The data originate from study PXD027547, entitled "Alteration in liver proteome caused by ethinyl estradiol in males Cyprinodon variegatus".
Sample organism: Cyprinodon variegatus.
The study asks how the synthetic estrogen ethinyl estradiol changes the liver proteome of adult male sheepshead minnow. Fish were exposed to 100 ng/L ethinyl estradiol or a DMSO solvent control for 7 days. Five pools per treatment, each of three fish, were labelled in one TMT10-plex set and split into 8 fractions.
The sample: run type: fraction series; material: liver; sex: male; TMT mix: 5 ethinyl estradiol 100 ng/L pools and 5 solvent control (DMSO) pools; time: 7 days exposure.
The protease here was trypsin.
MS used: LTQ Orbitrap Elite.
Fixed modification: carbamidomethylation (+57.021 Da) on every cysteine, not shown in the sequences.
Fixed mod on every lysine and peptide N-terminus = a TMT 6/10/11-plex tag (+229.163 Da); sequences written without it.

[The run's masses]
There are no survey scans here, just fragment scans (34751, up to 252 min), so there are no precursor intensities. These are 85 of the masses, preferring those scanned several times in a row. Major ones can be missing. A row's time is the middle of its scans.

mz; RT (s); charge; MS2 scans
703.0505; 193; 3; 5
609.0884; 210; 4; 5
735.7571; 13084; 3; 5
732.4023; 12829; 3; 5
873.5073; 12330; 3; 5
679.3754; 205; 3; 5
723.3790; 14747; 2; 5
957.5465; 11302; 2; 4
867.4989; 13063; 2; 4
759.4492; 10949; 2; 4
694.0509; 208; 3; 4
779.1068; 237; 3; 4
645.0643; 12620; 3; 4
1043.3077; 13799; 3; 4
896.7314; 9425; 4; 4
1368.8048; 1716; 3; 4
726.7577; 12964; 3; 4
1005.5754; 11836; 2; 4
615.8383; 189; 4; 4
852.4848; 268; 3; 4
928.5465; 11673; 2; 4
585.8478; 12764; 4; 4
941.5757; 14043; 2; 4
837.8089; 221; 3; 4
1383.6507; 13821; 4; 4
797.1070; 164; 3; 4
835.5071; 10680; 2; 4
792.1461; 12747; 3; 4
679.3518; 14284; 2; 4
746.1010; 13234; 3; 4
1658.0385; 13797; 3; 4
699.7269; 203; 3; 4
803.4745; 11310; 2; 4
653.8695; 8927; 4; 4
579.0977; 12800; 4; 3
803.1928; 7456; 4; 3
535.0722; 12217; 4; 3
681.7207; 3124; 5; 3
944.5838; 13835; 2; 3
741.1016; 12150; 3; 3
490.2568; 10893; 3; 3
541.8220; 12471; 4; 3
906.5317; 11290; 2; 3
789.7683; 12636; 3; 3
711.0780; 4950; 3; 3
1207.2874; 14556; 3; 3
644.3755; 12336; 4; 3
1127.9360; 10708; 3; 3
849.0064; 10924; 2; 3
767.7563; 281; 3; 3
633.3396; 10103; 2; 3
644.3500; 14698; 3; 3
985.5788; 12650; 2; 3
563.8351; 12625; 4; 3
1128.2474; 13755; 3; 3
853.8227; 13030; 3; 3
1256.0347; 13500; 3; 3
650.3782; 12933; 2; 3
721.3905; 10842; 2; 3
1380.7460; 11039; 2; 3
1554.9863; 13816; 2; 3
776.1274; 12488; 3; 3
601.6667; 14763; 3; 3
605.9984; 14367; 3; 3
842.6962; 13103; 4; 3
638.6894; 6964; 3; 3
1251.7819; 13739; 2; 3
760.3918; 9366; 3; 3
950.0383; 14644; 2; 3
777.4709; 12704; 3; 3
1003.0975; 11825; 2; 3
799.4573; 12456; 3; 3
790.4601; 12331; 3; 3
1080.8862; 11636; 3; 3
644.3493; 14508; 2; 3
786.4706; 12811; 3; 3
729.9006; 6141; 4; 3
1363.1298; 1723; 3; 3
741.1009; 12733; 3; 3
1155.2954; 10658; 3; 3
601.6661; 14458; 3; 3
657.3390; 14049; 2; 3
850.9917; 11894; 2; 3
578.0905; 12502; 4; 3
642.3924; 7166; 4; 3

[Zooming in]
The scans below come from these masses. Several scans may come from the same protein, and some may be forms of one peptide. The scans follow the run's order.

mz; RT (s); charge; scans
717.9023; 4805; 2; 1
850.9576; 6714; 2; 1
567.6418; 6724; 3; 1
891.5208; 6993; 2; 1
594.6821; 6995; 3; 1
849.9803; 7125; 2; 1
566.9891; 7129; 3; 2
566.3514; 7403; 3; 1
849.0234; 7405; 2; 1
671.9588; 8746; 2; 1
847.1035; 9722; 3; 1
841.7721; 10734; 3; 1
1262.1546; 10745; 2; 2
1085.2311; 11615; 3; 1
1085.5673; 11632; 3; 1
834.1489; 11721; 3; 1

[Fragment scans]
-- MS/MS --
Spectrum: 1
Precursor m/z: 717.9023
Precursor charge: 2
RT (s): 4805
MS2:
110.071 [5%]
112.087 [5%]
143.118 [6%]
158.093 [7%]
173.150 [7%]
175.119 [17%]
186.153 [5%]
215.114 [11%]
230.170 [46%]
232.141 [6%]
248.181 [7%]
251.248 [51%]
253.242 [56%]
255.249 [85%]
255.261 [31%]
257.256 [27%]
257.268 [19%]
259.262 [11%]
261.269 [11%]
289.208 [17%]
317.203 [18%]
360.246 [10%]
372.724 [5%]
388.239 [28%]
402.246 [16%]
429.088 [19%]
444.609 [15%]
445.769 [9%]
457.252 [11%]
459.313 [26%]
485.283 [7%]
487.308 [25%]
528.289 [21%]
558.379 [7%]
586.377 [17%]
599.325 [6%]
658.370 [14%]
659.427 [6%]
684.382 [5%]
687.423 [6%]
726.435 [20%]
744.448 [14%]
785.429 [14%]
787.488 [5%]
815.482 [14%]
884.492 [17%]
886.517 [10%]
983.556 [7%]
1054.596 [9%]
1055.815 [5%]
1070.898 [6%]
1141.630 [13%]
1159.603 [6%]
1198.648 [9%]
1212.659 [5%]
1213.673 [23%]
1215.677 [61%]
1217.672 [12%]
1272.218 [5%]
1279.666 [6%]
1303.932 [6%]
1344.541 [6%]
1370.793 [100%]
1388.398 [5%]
Annotated peaks: 175.119 (y1); 232.141 (y2); 402.246 (y4); 317.203 (b1); 388.239 (b2); 487.308 (b3); 586.377 (b4); 687.423 (b5); 744.448 (b6); 815.482 (b7); 886.517 (b8); 158.093 (y1-NH3); 215.114 (y2-NH3); 485.283 (y5-CH4SO); 684.382 (y8-CH4SO); 785.429 (y9-CH4SO); 884.492 (y10-CH4SO); 1054.596 (y12-CH4SO); 726.435 (b6-H2O); 289.208 (a1); 360.246 (a2); 459.313 (a3); 558.379 (a4); 659.427 (a5); 787.488 (a7); 112.087 (R-NH3 immonium); 230.170 (whole tag)
Peptide: SAVVTGAAM[Oxidation]GIGR
Est. probability: 0.99
Protein: 15-hydroxyprostaglandin dehydrogenase [NAD(+)] (A0A3Q2EKM4)

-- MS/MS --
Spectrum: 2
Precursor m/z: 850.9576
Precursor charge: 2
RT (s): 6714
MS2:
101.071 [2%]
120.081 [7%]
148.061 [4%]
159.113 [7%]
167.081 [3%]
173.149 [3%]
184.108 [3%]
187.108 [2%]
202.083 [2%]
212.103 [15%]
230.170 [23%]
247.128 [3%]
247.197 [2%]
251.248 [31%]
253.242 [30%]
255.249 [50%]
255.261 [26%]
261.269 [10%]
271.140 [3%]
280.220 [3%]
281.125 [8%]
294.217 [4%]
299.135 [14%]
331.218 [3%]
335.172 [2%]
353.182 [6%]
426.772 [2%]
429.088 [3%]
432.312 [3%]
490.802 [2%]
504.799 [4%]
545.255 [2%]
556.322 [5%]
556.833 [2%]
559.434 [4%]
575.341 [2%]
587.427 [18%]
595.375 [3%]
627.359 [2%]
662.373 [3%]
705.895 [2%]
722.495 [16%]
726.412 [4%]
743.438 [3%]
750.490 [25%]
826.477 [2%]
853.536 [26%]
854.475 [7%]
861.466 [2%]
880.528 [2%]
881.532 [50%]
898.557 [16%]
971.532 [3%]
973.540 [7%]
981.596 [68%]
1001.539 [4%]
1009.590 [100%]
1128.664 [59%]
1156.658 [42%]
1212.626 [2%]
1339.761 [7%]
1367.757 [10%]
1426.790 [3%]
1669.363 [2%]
Annotated peaks: 148.061 (y1); 247.128 (y2); 545.255 (y5); 587.427 (b1); 750.490 (b2); 881.532 (b3); 1009.590 (b4); 1156.658 (b5); 627.359 (b6(2+)); 1367.757 (b7); 559.434 (a1); 722.495 (a2); 853.536 (a3); 981.596 (a4); 1128.664 (a5); 1339.761 (a7); 281.125 (internal-PNS-H2O); 299.135 (internal-PNS); 101.071 (Q immonium); 120.081 (F immonium); 230.170 (whole tag)
Peptide: KYMQFPNSVE
Est. probability: 0.99
Protein: 15-hydroxyprostaglandin dehydrogenase [NAD(+)] (A0A3Q2EKM4)

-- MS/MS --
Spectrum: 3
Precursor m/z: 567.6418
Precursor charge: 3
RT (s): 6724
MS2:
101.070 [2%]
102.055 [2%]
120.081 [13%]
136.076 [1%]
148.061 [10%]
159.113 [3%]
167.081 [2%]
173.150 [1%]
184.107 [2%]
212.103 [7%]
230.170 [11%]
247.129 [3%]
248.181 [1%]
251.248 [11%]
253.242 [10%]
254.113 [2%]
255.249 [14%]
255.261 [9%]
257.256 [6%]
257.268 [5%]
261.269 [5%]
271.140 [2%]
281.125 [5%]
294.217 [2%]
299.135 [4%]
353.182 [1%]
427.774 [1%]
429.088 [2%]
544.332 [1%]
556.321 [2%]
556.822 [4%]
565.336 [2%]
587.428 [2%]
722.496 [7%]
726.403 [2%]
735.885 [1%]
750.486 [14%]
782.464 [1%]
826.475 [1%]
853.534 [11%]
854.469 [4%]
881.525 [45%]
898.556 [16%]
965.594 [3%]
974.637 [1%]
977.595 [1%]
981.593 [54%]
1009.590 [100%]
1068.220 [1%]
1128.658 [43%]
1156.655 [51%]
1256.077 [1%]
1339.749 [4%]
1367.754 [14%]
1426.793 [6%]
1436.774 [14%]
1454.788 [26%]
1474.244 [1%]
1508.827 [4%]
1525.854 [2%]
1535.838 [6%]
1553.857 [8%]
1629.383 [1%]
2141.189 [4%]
The same neutral mass as scan 2, at another charge and at about the same time. The peaks in common include scan 2's b1, b2, b3, b4, b5, b7, y1 and y2.
Annotated peaks: 148.061 (y1); 247.129 (y2); 587.428 (b1); 294.217 (b1(2+)); 750.486 (b2); 881.525 (b3); 1009.590 (b4); 1156.655 (b5); 1367.754 (b7); 1454.788 (b8); 1553.857 (b9); 1436.774 (b8-H2O); 1535.838 (b9-H2O); 722.496 (a2); 853.534 (a3); 981.593 (a4); 1128.658 (a5); 1426.793 (a8); 1525.854 (a9); 184.107 (internal-PN-CO); 212.103 (internal-PN); 281.125 (internal-PNS-H2O); 299.135 (internal-PNS); 101.070 (Q immonium); 102.055 (E immonium); 120.081 (F immonium); 136.076 (Y immonium); 230.170 (whole tag)
Peptide: KYMQFPNSVE
Est. probability: 0.99
Protein: 15-hydroxyprostaglandin dehydrogenase [NAD(+)] (A0A3Q2EKM4)

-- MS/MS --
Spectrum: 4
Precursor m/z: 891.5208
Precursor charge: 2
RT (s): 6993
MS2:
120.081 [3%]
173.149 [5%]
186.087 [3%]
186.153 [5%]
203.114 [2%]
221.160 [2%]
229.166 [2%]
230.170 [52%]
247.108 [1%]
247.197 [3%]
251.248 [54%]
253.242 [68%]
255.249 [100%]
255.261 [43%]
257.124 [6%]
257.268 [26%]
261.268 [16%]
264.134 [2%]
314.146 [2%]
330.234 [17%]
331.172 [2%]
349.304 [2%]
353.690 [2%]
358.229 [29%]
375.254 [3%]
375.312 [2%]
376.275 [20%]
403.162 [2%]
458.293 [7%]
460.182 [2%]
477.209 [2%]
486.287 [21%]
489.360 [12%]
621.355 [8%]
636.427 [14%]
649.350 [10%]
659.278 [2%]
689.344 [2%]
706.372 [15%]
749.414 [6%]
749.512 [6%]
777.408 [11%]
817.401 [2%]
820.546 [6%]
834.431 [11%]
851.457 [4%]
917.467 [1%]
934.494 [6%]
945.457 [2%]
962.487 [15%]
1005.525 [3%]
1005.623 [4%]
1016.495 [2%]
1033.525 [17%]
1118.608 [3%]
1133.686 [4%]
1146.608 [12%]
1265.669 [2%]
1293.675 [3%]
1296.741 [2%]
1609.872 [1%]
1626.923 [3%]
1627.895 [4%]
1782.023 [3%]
Annotated peaks: 376.275 (y1); 489.360 (y2); 636.427 (y3); 749.512 (y4); 820.546 (y5); 1005.623 (y7); 1133.686 (y9); 1296.741 (y10); 358.229 (b1); 486.287 (b2); 649.350 (b3); 706.372 (b4); 777.408 (b5); 834.431 (b6); 962.487 (b7); 1033.525 (b8); 1146.608 (b9); 1293.675 (b10); 689.344 (b4-NH3); 817.401 (b6-NH3); 945.457 (b7-NH3); 1016.495 (b8-NH3); 330.234 (a1); 458.293 (a2); 621.355 (a3); 749.414 (a5); 934.494 (a7); 1005.525 (a8); 1118.608 (a9); 1782.023 (precursor); 186.087 (internal-GAG); 257.124 (internal-AGQ); 314.146 (internal-GAGQ); 120.081 (F immonium); 230.170 (whole tag)
Peptide: QQYGAGQALFIK
Est. probability: 0.99
Protein: 15-hydroxyprostaglandin dehydrogenase [NAD(+)] (A0A3Q2EKM4)

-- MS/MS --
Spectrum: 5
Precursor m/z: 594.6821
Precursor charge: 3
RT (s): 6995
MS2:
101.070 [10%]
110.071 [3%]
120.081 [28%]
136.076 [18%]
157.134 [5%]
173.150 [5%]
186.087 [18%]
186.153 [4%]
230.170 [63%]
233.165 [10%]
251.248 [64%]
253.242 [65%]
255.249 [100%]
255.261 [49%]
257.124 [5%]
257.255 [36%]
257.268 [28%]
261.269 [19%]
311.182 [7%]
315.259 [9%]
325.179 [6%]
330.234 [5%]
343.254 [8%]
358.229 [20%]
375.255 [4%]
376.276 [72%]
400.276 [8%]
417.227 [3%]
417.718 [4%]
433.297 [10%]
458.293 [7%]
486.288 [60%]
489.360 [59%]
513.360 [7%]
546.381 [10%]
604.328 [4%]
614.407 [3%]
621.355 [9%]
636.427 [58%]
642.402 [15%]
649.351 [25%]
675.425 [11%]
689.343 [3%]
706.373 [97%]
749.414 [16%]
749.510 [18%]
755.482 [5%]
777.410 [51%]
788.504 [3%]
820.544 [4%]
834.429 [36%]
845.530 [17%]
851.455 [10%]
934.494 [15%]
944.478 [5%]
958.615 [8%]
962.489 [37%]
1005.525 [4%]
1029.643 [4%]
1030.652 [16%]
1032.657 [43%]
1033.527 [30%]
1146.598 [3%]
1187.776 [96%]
The same neutral mass as scan 4, in a different charge state and at about the same time. Shared peaks include scan 4's b6, b7, b8, y1, y2, y3, y4 and y5.
Annotated peaks: 376.276 (y1); 489.360 (y2); 636.427 (y3); 749.510 (y4); 820.544 (y5); 358.229 (b1); 486.288 (b2); 649.351 (b3); 706.373 (b4); 777.410 (b5); 834.429 (b6); 962.489 (b7); 1033.527 (b8); 689.343 (b4-NH3); 944.478 (b7-H2O); 330.234 (a1); 458.293 (a2); 621.355 (a3); 749.414 (a5); 934.494 (a7); 1005.525 (a8); 186.087 (internal-GQ); 257.124 (internal-AGQ); 101.070 (Q immonium); 120.081 (F immonium); 136.076 (Y immonium); 230.170 (whole tag)
Peptide: QQYGAGQALFIK
Est. probability: 0.99
Protein: 15-hydroxyprostaglandin dehydrogenase [NAD(+)] (A0A3Q2EKM4)

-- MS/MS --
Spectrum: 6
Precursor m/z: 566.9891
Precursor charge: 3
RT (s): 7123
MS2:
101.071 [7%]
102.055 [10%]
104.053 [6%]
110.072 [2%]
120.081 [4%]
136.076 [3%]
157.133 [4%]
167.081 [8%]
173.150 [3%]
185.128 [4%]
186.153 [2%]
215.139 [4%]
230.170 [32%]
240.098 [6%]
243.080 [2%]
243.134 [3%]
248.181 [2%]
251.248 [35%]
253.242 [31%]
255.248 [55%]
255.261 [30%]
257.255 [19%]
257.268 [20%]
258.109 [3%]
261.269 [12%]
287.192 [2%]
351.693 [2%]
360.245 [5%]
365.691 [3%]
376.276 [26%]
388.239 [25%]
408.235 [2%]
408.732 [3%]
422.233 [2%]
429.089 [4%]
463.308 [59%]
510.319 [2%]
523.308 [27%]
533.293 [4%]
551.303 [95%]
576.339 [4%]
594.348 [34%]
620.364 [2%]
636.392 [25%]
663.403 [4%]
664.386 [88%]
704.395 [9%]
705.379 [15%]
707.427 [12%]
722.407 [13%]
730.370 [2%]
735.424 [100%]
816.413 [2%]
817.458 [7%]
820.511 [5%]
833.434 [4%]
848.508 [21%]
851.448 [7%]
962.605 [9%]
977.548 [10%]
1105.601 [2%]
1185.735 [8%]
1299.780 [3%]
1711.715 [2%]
Annotated peaks: 376.276 (y1); 463.308 (y2); 594.348 (y3); 722.407 (y4); 851.448 (y5); 287.192 (b1); 388.239 (b2); 551.303 (b3); 664.386 (b4); 735.424 (b5); 848.508 (b6); 977.548 (b7); 1105.601 (b8); 576.339 (y3-H2O); 704.395 (y4-H2O); 705.379 (y4-NH3); 833.434 (y5-H2O); 533.293 (b3-H2O); 360.245 (a2); 523.308 (a3); 636.392 (a4); 707.427 (a5); 820.511 (a6); 157.133 (internal-IA-CO); 185.128 (internal-IA); 215.139 (internal-LE-CO); 240.098 (internal-EQ-H2O); 243.134 (internal-LE); 258.109 (internal-EQ); 101.071 (Q immonium); 102.055 (E immonium); 104.053 (M immonium); 136.076 (Y immonium); 230.170 (whole tag)
Peptide: GTYIALEQMSK
Est. probability: 0.99
Protein: 15-hydroxyprostaglandin dehydrogenase [NAD(+)] (A0A3Q2EKM4)

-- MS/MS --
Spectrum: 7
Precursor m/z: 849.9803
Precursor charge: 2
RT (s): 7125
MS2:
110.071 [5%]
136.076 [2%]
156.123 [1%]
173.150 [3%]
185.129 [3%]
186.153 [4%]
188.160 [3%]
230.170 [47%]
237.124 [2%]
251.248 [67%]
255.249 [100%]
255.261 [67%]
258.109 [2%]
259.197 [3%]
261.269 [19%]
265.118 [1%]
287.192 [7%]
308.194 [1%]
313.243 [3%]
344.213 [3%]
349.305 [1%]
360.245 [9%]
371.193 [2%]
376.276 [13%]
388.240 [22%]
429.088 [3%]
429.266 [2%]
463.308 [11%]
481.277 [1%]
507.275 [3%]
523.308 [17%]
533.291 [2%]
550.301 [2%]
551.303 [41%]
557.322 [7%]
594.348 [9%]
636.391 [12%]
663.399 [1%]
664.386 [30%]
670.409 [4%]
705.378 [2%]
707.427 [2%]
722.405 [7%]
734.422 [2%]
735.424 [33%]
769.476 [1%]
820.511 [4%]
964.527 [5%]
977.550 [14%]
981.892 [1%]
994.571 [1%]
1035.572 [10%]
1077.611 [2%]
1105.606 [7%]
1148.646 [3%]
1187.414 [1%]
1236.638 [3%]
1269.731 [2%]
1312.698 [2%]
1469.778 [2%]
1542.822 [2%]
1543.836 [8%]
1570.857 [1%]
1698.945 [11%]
The same neutral mass as scan 6, in a different charge state and at about the same time. The peaks in common include that scan's b4, b5, b7, b8, y1, y2, y3 and y4.
Annotated peaks: 376.276 (y1); 463.308 (y2); 594.348 (y3); 722.405 (y4); 964.527 (y6); 1035.572 (y7); 1148.646 (y8); 287.192 (b1); 388.240 (b2); 551.303 (b3); 664.386 (b4); 735.424 (b5); 977.550 (b7); 1105.606 (b8); 1236.638 (b9); 705.378 (y4-NH3); 533.291 (b3-H2O); 259.197 (a1); 360.245 (a2); 523.308 (a3); 636.391 (a4); 707.427 (a5); 1077.611 (a8); 1698.945 (precursor); 371.193 (internal-LEQ); 136.076 (Y immonium); 230.170 (whole tag)
Peptide: GTYIALEQMSK
Est. probability: 0.99
Protein: 15-hydroxyprostaglandin dehydrogenase [NAD(+)] (A0A3Q2EKM4)

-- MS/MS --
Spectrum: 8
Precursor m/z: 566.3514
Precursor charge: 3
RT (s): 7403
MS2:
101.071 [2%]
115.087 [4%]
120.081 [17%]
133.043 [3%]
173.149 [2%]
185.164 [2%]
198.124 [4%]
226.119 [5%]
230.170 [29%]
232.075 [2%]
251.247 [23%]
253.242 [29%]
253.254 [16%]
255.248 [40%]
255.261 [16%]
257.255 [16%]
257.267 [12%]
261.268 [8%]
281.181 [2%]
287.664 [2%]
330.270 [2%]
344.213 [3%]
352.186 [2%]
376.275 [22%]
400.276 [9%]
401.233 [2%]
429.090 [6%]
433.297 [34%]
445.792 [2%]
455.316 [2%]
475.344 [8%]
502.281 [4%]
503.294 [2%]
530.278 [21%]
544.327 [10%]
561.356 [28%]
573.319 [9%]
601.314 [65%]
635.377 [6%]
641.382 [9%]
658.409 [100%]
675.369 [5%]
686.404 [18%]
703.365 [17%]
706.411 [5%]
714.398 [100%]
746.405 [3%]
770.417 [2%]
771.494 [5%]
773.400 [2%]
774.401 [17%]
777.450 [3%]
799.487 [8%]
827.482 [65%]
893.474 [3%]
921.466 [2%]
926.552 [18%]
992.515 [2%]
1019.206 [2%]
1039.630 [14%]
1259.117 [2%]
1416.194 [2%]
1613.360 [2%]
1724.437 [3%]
Annotated peaks: 376.275 (y1); 433.297 (y2); 561.356 (y3); 281.181 (y3(2+)); 658.409 (y4); 771.494 (y5); 344.213 (b1); 401.233 (b2); 530.278 (b3); 601.314 (b4); 714.398 (b5); 827.482 (b6); 926.552 (b7); 1039.630 (b8); 544.327 (y3-NH3); 641.382 (y4-NH3); 502.281 (a3); 573.319 (a4); 686.404 (a5); 799.487 (a6); 198.124 (internal-PQ-CO); 226.119 (internal-PQ); 101.071 (Q immonium); 230.170 (whole tag)
Peptide: NGEALLVLPQGK
Est. probability: 0.99
Protein: 15-hydroxyprostaglandin dehydrogenase [NAD(+)] (A0A3Q2EKM4)

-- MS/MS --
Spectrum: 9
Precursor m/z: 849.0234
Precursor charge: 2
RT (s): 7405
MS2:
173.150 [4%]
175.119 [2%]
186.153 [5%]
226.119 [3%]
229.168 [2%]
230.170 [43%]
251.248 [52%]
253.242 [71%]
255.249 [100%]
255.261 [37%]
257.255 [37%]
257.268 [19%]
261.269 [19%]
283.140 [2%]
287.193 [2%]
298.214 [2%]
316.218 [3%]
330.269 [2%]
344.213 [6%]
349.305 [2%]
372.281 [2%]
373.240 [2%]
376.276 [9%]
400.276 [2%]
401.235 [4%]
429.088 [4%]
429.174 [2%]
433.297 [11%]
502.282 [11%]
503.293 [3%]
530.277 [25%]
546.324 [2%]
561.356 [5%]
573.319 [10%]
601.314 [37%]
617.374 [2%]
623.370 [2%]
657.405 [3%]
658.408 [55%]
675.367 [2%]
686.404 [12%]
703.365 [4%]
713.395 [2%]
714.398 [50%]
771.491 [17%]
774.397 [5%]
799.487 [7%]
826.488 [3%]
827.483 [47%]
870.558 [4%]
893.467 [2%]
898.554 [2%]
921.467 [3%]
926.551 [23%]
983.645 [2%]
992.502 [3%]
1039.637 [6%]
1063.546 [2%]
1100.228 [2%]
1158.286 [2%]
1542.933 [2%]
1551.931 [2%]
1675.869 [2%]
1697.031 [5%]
Same neutral mass as scan 8, in a different charge state and at about the same time. Shared peaks include scan 8's b6, b7, b8, y1, y2, y3, y4 and y5.
Annotated peaks: 376.276 (y1); 433.297 (y2); 561.356 (y3); 658.408 (y4); 771.491 (y5); 870.558 (y6); 983.645 (y7); 344.213 (b1); 401.235 (b2); 530.277 (b3); 601.314 (b4); 714.398 (b5); 827.483 (b6); 926.551 (b7); 1039.637 (b8); 316.218 (a1); 373.240 (a2); 502.282 (a3); 573.319 (a4); 686.404 (a5); 799.487 (a6); 898.554 (a7); 1697.031 (precursor); 283.140 (internal-PQG); 298.214 (internal-ALL); 230.170 (whole tag)
Peptide: NGEALLVLPQGK
Est. probability: 0.99
Protein: 15-hydroxyprostaglandin dehydrogenase [NAD(+)] (A0A3Q2EKM4)

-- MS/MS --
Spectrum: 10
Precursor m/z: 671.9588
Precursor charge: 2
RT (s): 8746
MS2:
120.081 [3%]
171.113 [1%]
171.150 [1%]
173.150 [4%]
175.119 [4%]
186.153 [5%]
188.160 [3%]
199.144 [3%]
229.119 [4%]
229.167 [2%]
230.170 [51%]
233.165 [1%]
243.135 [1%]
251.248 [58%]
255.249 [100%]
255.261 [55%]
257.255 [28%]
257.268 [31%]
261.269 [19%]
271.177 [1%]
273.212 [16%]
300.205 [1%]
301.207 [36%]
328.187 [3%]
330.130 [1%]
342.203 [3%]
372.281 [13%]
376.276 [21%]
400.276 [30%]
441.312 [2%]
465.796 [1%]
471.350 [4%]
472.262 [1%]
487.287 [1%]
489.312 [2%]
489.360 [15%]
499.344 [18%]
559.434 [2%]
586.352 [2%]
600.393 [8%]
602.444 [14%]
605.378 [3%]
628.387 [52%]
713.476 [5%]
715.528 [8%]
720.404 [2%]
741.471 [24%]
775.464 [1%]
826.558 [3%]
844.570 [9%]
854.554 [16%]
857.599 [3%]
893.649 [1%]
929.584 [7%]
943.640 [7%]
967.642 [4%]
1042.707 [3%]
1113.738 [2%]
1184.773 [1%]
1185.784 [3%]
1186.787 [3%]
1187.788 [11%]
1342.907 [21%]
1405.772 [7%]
Annotated peaks: 376.276 (y1); 489.360 (y2); 602.444 (y3); 715.528 (y4); 844.570 (y5); 943.640 (y6); 1042.707 (y7); 301.207 (b1); 400.276 (b2); 499.344 (b3); 628.387 (b4); 741.471 (b5); 854.554 (b6); 967.642 (b7); 826.558 (y5-H2O); 273.212 (a1); 372.281 (a2); 471.350 (a3); 600.393 (a4); 713.476 (a5); 1342.907 (precursor); 328.187 (internal-VVE); 342.203 (internal-VEI); 230.170 (whole tag)
Peptide: AVVEILLK
Est. probability: 0.99
Protein: 15-hydroxyprostaglandin dehydrogenase [NAD(+)] (A0A3Q2EKM4)
Looks chimeric with: KLNDFVDDVAFIR (3+, m/z 670.72): 175.119 (y1); 605.378 (y5); 720.404 (y6); 929.584 (b4); 1405.772 (b8)

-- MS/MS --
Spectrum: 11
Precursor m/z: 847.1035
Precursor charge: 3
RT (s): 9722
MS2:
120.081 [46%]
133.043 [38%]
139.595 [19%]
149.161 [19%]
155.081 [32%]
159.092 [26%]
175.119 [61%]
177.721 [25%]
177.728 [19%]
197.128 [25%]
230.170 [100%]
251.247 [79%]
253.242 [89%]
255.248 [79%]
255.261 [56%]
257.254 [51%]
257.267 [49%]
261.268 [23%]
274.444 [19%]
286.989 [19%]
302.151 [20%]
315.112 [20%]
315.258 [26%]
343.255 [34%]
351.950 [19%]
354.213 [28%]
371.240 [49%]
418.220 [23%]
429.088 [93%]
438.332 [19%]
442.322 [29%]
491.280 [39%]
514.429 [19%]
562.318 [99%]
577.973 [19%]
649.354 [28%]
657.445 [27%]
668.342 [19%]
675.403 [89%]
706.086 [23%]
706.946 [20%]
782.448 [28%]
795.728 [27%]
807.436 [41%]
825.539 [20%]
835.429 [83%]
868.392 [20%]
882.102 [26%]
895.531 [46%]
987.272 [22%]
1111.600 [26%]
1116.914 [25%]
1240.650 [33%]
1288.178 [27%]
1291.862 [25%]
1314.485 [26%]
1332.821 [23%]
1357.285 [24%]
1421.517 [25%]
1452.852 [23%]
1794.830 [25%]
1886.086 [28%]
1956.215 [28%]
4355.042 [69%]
Annotated peaks: 175.119 (y1); 371.240 (y3); 491.280 (b2); 562.318 (b3); 675.403 (b4); 835.429 (b5); 354.213 (y3-NH3); 807.436 (a5); 120.081 (F immonium); 133.043 (C(cam) immonium); 230.170 (whole tag)
Peptide: FNAICP[Oxidation]GFVETDLMTNIPVR
Est. probability: 0.50
Alternatives: FNAICPGFVETDLM[Oxidation]TNIPVR (0.40)
Protein: 15-hydroxyprostaglandin dehydrogenase [NAD(+)] (A0A3Q2EKM4)

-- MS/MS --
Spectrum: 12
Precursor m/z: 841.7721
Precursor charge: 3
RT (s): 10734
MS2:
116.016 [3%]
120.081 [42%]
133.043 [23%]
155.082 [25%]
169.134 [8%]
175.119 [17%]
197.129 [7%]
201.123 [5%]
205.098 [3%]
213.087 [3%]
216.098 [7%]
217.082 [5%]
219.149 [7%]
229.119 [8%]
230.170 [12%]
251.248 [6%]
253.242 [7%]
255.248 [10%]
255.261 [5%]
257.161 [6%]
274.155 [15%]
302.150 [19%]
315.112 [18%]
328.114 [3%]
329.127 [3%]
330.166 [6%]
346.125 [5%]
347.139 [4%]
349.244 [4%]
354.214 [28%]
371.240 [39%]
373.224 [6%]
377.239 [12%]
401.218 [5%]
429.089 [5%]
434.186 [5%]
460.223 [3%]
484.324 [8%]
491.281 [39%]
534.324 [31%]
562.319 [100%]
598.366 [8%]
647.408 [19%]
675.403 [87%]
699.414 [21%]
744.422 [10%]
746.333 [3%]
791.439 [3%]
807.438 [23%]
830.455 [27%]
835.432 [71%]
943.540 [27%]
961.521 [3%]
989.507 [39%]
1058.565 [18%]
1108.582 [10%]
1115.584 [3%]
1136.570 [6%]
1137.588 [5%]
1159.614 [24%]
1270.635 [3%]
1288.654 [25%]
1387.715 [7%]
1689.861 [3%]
Annotated peaks: 175.119 (y1); 371.240 (y3); 484.324 (y4); 598.366 (y5); 699.414 (y6); 830.455 (y7); 943.540 (y8); 1058.565 (y9); 1159.614 (y10); 1288.654 (y11); 1387.715 (y12); 377.239 (b1); 491.281 (b2); 562.319 (b3); 675.403 (b4); 835.432 (b5); 989.507 (b7); 1136.570 (b8); 257.161 (y2-NH3); 354.214 (y3-NH3); 1270.635 (y11-H2O); 349.244 (a1); 534.324 (a3); 647.408 (a4); 807.438 (a5); 1108.582 (a8); 155.082 (internal-PG); 169.134 (internal-PV-CO); 197.129 (internal-PV); 201.123 (internal-VE-CO); 205.098 (internal-GF); 216.098 (internal-TN); 217.082 (internal-TD); 229.119 (internal-VE); 302.150 (internal-PGF); 315.112 (internal-CPG); 328.114 (internal-ETD-H2O); 329.127 (internal-MTN-H2O); 330.166 (internal-VET); 346.125 (internal-ETD); 347.139 (internal-MTN); 401.218 (internal-PGFV); 460.223 (internal-LMTN); 120.081 (F immonium); 133.043 (C(cam) immonium); 230.170 (whole tag)
Peptide: FNAICPGFVETDLMTNIPVR
Est. probability: 0.99
Protein: 15-hydroxyprostaglandin dehydrogenase [NAD(+)] (A0A3Q2EKM4)

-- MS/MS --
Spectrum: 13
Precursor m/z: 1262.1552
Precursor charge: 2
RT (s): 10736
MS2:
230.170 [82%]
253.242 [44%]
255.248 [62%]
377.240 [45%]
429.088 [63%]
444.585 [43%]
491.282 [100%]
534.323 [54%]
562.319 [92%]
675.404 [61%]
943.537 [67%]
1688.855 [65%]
Same neutral mass as scan 12, in a different charge state and at about the same time. Recurring here: scan 12's b1, b2, b3, b4 and y8.
Annotated peaks: 943.537 (y8); 1688.855 (y15); 377.240 (b1); 491.282 (b2); 562.319 (b3); 675.404 (b4); 534.323 (a3); 230.170 (whole tag)
Peptide: FNAICPGFVETDLMTNIPVR
Est. probability: 0.90
Protein: 15-hydroxyprostaglandin dehydrogenase [NAD(+)] (A0A3Q2EKM4)

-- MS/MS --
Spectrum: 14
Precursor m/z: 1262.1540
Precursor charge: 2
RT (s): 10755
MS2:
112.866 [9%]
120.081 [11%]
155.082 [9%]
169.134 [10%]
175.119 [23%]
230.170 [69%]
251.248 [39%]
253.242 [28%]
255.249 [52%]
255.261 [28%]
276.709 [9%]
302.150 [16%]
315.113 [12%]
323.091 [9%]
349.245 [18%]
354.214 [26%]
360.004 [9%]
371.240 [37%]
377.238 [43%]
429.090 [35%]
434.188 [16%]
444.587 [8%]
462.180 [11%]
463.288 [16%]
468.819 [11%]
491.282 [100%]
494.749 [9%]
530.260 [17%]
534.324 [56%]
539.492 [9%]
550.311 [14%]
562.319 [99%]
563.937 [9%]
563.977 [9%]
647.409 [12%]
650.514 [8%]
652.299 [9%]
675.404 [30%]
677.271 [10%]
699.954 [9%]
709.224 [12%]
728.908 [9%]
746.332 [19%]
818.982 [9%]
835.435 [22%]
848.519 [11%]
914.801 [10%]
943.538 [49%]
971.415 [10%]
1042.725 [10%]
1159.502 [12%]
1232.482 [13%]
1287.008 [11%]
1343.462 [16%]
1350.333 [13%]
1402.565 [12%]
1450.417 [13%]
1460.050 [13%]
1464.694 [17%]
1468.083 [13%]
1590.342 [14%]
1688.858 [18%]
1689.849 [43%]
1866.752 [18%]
Same neutral mass as scan 12, in a different charge state and at about the same time. The peaks in common include scan 12's b1, b2, b3, b4, b5, y1, y3 and y8.
Annotated peaks: 175.119 (y1); 371.240 (y3); 943.538 (y8); 1688.858 (y15); 377.238 (b1); 491.282 (b2); 562.319 (b3); 675.404 (b4); 835.435 (b5); 354.214 (y3-NH3); 349.245 (a1); 463.288 (a2); 534.324 (a3); 647.409 (a4); 155.082 (internal-PG); 302.150 (internal-PGF); 315.113 (internal-CPG); 462.180 (internal-CPGF); 530.260 (internal-PGFVE); 120.081 (F immonium); 230.170 (whole tag)
Peptide: FNAICPGFVETDLMTNIPVR
Est. probability: 0.90
Protein: 15-hydroxyprostaglandin dehydrogenase [NAD(+)] (A0A3Q2EKM4)

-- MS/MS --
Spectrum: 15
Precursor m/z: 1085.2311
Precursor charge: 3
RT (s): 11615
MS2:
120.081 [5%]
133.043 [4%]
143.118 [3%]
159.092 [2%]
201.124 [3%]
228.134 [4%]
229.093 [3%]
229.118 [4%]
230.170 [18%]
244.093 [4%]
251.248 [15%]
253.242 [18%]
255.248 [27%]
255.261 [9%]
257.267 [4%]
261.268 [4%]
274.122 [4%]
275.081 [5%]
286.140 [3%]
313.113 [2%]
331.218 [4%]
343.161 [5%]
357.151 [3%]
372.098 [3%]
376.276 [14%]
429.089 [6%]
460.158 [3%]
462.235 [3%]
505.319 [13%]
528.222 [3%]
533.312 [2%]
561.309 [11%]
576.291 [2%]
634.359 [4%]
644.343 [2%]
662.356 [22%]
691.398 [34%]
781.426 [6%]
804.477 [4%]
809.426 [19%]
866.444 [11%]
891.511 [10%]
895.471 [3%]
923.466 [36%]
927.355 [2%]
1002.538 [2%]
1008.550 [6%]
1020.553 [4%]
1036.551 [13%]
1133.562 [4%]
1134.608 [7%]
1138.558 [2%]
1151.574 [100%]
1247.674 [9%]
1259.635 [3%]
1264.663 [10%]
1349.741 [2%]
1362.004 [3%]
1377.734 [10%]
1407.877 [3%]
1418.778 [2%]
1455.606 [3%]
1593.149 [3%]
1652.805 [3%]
Annotated peaks: 376.276 (y1); 505.319 (y2); 691.398 (y3); 804.477 (y4); 891.511 (y5); 1020.553 (y6); 1134.608 (y7); 1247.674 (y8); 331.218 (b1); 561.309 (b3); 662.356 (b4); 809.426 (b5); 866.444 (b6); 923.466 (b7); 1036.551 (b8); 1151.574 (b9); 1264.663 (b10); 1377.734 (b11); 1002.538 (y6-H2O); 644.343 (b4-H2O); 1133.562 (b9-H2O); 533.312 (a3); 634.359 (a4); 781.426 (a5); 895.471 (a7); 1008.550 (a8); 201.124 (internal-SI); 228.134 (internal-LN); 229.093 (internal-NN); 229.118 (internal-ID); 244.093 (internal-NE); 274.122 (internal-LC); 275.081 (internal-CN); 286.140 (internal-GID); 343.161 (internal-GGID); 357.151 (internal-NNAG); 460.158 (internal-CNNA); 120.081 (F immonium); 133.043 (C(cam) immonium); 159.092 (W immonium); 230.170 (whole tag)
Peptide: TTETFGGIDILCNNAGILNESIWEK
Est. probability: 0.99
Protein: 15-hydroxyprostaglandin dehydrogenase [NAD(+)] (A0A3Q2EKM4)

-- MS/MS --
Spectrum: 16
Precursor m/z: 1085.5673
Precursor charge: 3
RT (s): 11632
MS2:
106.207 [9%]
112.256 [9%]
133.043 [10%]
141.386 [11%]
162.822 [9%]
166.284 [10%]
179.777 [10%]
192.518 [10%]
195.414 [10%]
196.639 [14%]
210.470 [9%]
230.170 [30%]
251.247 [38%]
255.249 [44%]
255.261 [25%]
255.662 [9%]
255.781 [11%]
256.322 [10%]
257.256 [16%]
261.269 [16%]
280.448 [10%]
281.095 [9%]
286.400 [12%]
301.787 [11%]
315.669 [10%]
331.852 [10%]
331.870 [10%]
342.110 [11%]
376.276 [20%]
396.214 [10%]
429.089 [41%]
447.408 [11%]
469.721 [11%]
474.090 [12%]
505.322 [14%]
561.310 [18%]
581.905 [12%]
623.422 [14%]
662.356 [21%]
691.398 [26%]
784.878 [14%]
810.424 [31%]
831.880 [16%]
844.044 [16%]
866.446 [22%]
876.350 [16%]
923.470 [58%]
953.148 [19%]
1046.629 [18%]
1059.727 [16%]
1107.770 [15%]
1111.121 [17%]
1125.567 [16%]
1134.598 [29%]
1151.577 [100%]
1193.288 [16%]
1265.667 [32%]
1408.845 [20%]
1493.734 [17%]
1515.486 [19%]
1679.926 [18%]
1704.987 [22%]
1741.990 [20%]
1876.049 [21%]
Annotated peaks: 376.276 (y1); 505.322 (y2); 691.398 (y3); 1134.598 (y7); 561.310 (b3); 662.356 (b4); 866.446 (b6); 923.470 (b7); 1151.577 (b9); 133.043 (C(cam) immonium); 230.170 (whole tag)
Peptide: TTETFGGIDILCNNAGILNESIWEK at M+1
Est. probability: 0.90
Protein: 15-hydroxyprostaglandin dehydrogenase [NAD(+)] (A0A3Q2EKM4)

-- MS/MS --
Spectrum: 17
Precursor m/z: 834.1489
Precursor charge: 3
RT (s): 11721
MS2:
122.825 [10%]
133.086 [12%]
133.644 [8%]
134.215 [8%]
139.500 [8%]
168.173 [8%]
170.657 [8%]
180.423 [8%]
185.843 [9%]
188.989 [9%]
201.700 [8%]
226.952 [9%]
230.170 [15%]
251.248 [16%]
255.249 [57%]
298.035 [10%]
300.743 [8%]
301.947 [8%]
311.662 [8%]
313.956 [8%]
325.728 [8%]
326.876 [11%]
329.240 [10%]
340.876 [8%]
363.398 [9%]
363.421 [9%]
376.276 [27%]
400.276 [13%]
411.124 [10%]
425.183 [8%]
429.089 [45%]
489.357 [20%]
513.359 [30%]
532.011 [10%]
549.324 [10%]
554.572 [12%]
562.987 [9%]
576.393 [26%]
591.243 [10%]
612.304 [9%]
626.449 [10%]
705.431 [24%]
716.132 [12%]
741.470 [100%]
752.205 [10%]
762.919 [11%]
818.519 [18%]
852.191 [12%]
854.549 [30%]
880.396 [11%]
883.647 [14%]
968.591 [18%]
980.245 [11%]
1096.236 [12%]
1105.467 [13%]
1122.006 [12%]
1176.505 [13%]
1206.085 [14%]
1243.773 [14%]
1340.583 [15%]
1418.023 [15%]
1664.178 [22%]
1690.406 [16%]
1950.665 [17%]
Annotated peaks: 376.276 (y1); 489.357 (y2); 576.393 (y3); 705.431 (y4); 818.519 (y5); 329.240 (b1); 400.276 (b2); 513.359 (b3); 626.449 (b4); 741.470 (b5); 854.549 (b6); 968.591 (b7); 230.170 (whole tag)
Peptide: VALLDINETAGENLLESLK
Est. probability: 0.99
Protein: 15-hydroxyprostaglandin dehydrogenase [NAD(+)] (A0A3Q2EKM4)

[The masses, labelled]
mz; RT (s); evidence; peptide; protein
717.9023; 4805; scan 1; SAVVTGAAM[Oxidation]GIGR; 15-hydroxyprostaglandin dehydrogenase [NAD(+)] (A0A3Q2EKM4)
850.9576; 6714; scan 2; KYMQFPNSVE; 15-hydroxyprostaglandin dehydrogenase [NAD(+)] (A0A3Q2EKM4)
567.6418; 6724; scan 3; KYMQFPNSVE; 15-hydroxyprostaglandin dehydrogenase [NAD(+)] (A0A3Q2EKM4)
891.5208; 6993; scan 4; QQYGAGQALFIK; 15-hydroxyprostaglandin dehydrogenase [NAD(+)] (A0A3Q2EKM4)
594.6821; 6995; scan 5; QQYGAGQALFIK; 15-hydroxyprostaglandin dehydrogenase [NAD(+)] (A0A3Q2EKM4)
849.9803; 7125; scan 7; GTYIALEQMSK; 15-hydroxyprostaglandin dehydrogenase [NAD(+)] (A0A3Q2EKM4)
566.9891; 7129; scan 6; GTYIALEQMSK; 15-hydroxyprostaglandin dehydrogenase [NAD(+)] (A0A3Q2EKM4)
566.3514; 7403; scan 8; NGEALLVLPQGK; 15-hydroxyprostaglandin dehydrogenase [NAD(+)] (A0A3Q2EKM4)
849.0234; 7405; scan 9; NGEALLVLPQGK; 15-hydroxyprostaglandin dehydrogenase [NAD(+)] (A0A3Q2EKM4)
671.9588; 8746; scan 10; AVVEILLK; 15-hydroxyprostaglandin dehydrogenase [NAD(+)] (A0A3Q2EKM4)
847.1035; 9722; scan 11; FNAICP[Oxidation]GFVETDLMTNIPVR (site uncertain); 15-hydroxyprostaglandin dehydrogenase [NAD(+)] (A0A3Q2EKM4)
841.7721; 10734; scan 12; FNAICPGFVETDLMTNIPVR; 15-hydroxyprostaglandin dehydrogenase [NAD(+)] (A0A3Q2EKM4)
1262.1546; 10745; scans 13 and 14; FNAICPGFVETDLMTNIPVR; 15-hydroxyprostaglandin dehydrogenase [NAD(+)] (A0A3Q2EKM4)
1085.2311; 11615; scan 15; TTETFGGIDILCNNAGILNESIWEK; 15-hydroxyprostaglandin dehydrogenase [NAD(+)] (A0A3Q2EKM4)
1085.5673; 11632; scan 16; TTETFGGIDILCNNAGILNESIWEK at M+1; 15-hydroxyprostaglandin dehydrogenase [NAD(+)] (A0A3Q2EKM4)
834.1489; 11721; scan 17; VALLDINETAGENLLESLK; 15-hydroxyprostaglandin dehydrogenase [NAD(+)] (A0A3Q2EKM4)

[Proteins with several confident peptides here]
- Scans 1, 2, 3, 4, 5, 6, 7, 8, 9, 10, 11, 12, 13, 14, 15, 16 and 17: 9 peptides of 15-hydroxyprostaglandin dehydrogenase [NAD(+)] (A0A3Q2EKM4). These scans cover residues 7-27, 32-62, 78-102, 114-124, 178-197 and 237-258 of its 258 residues.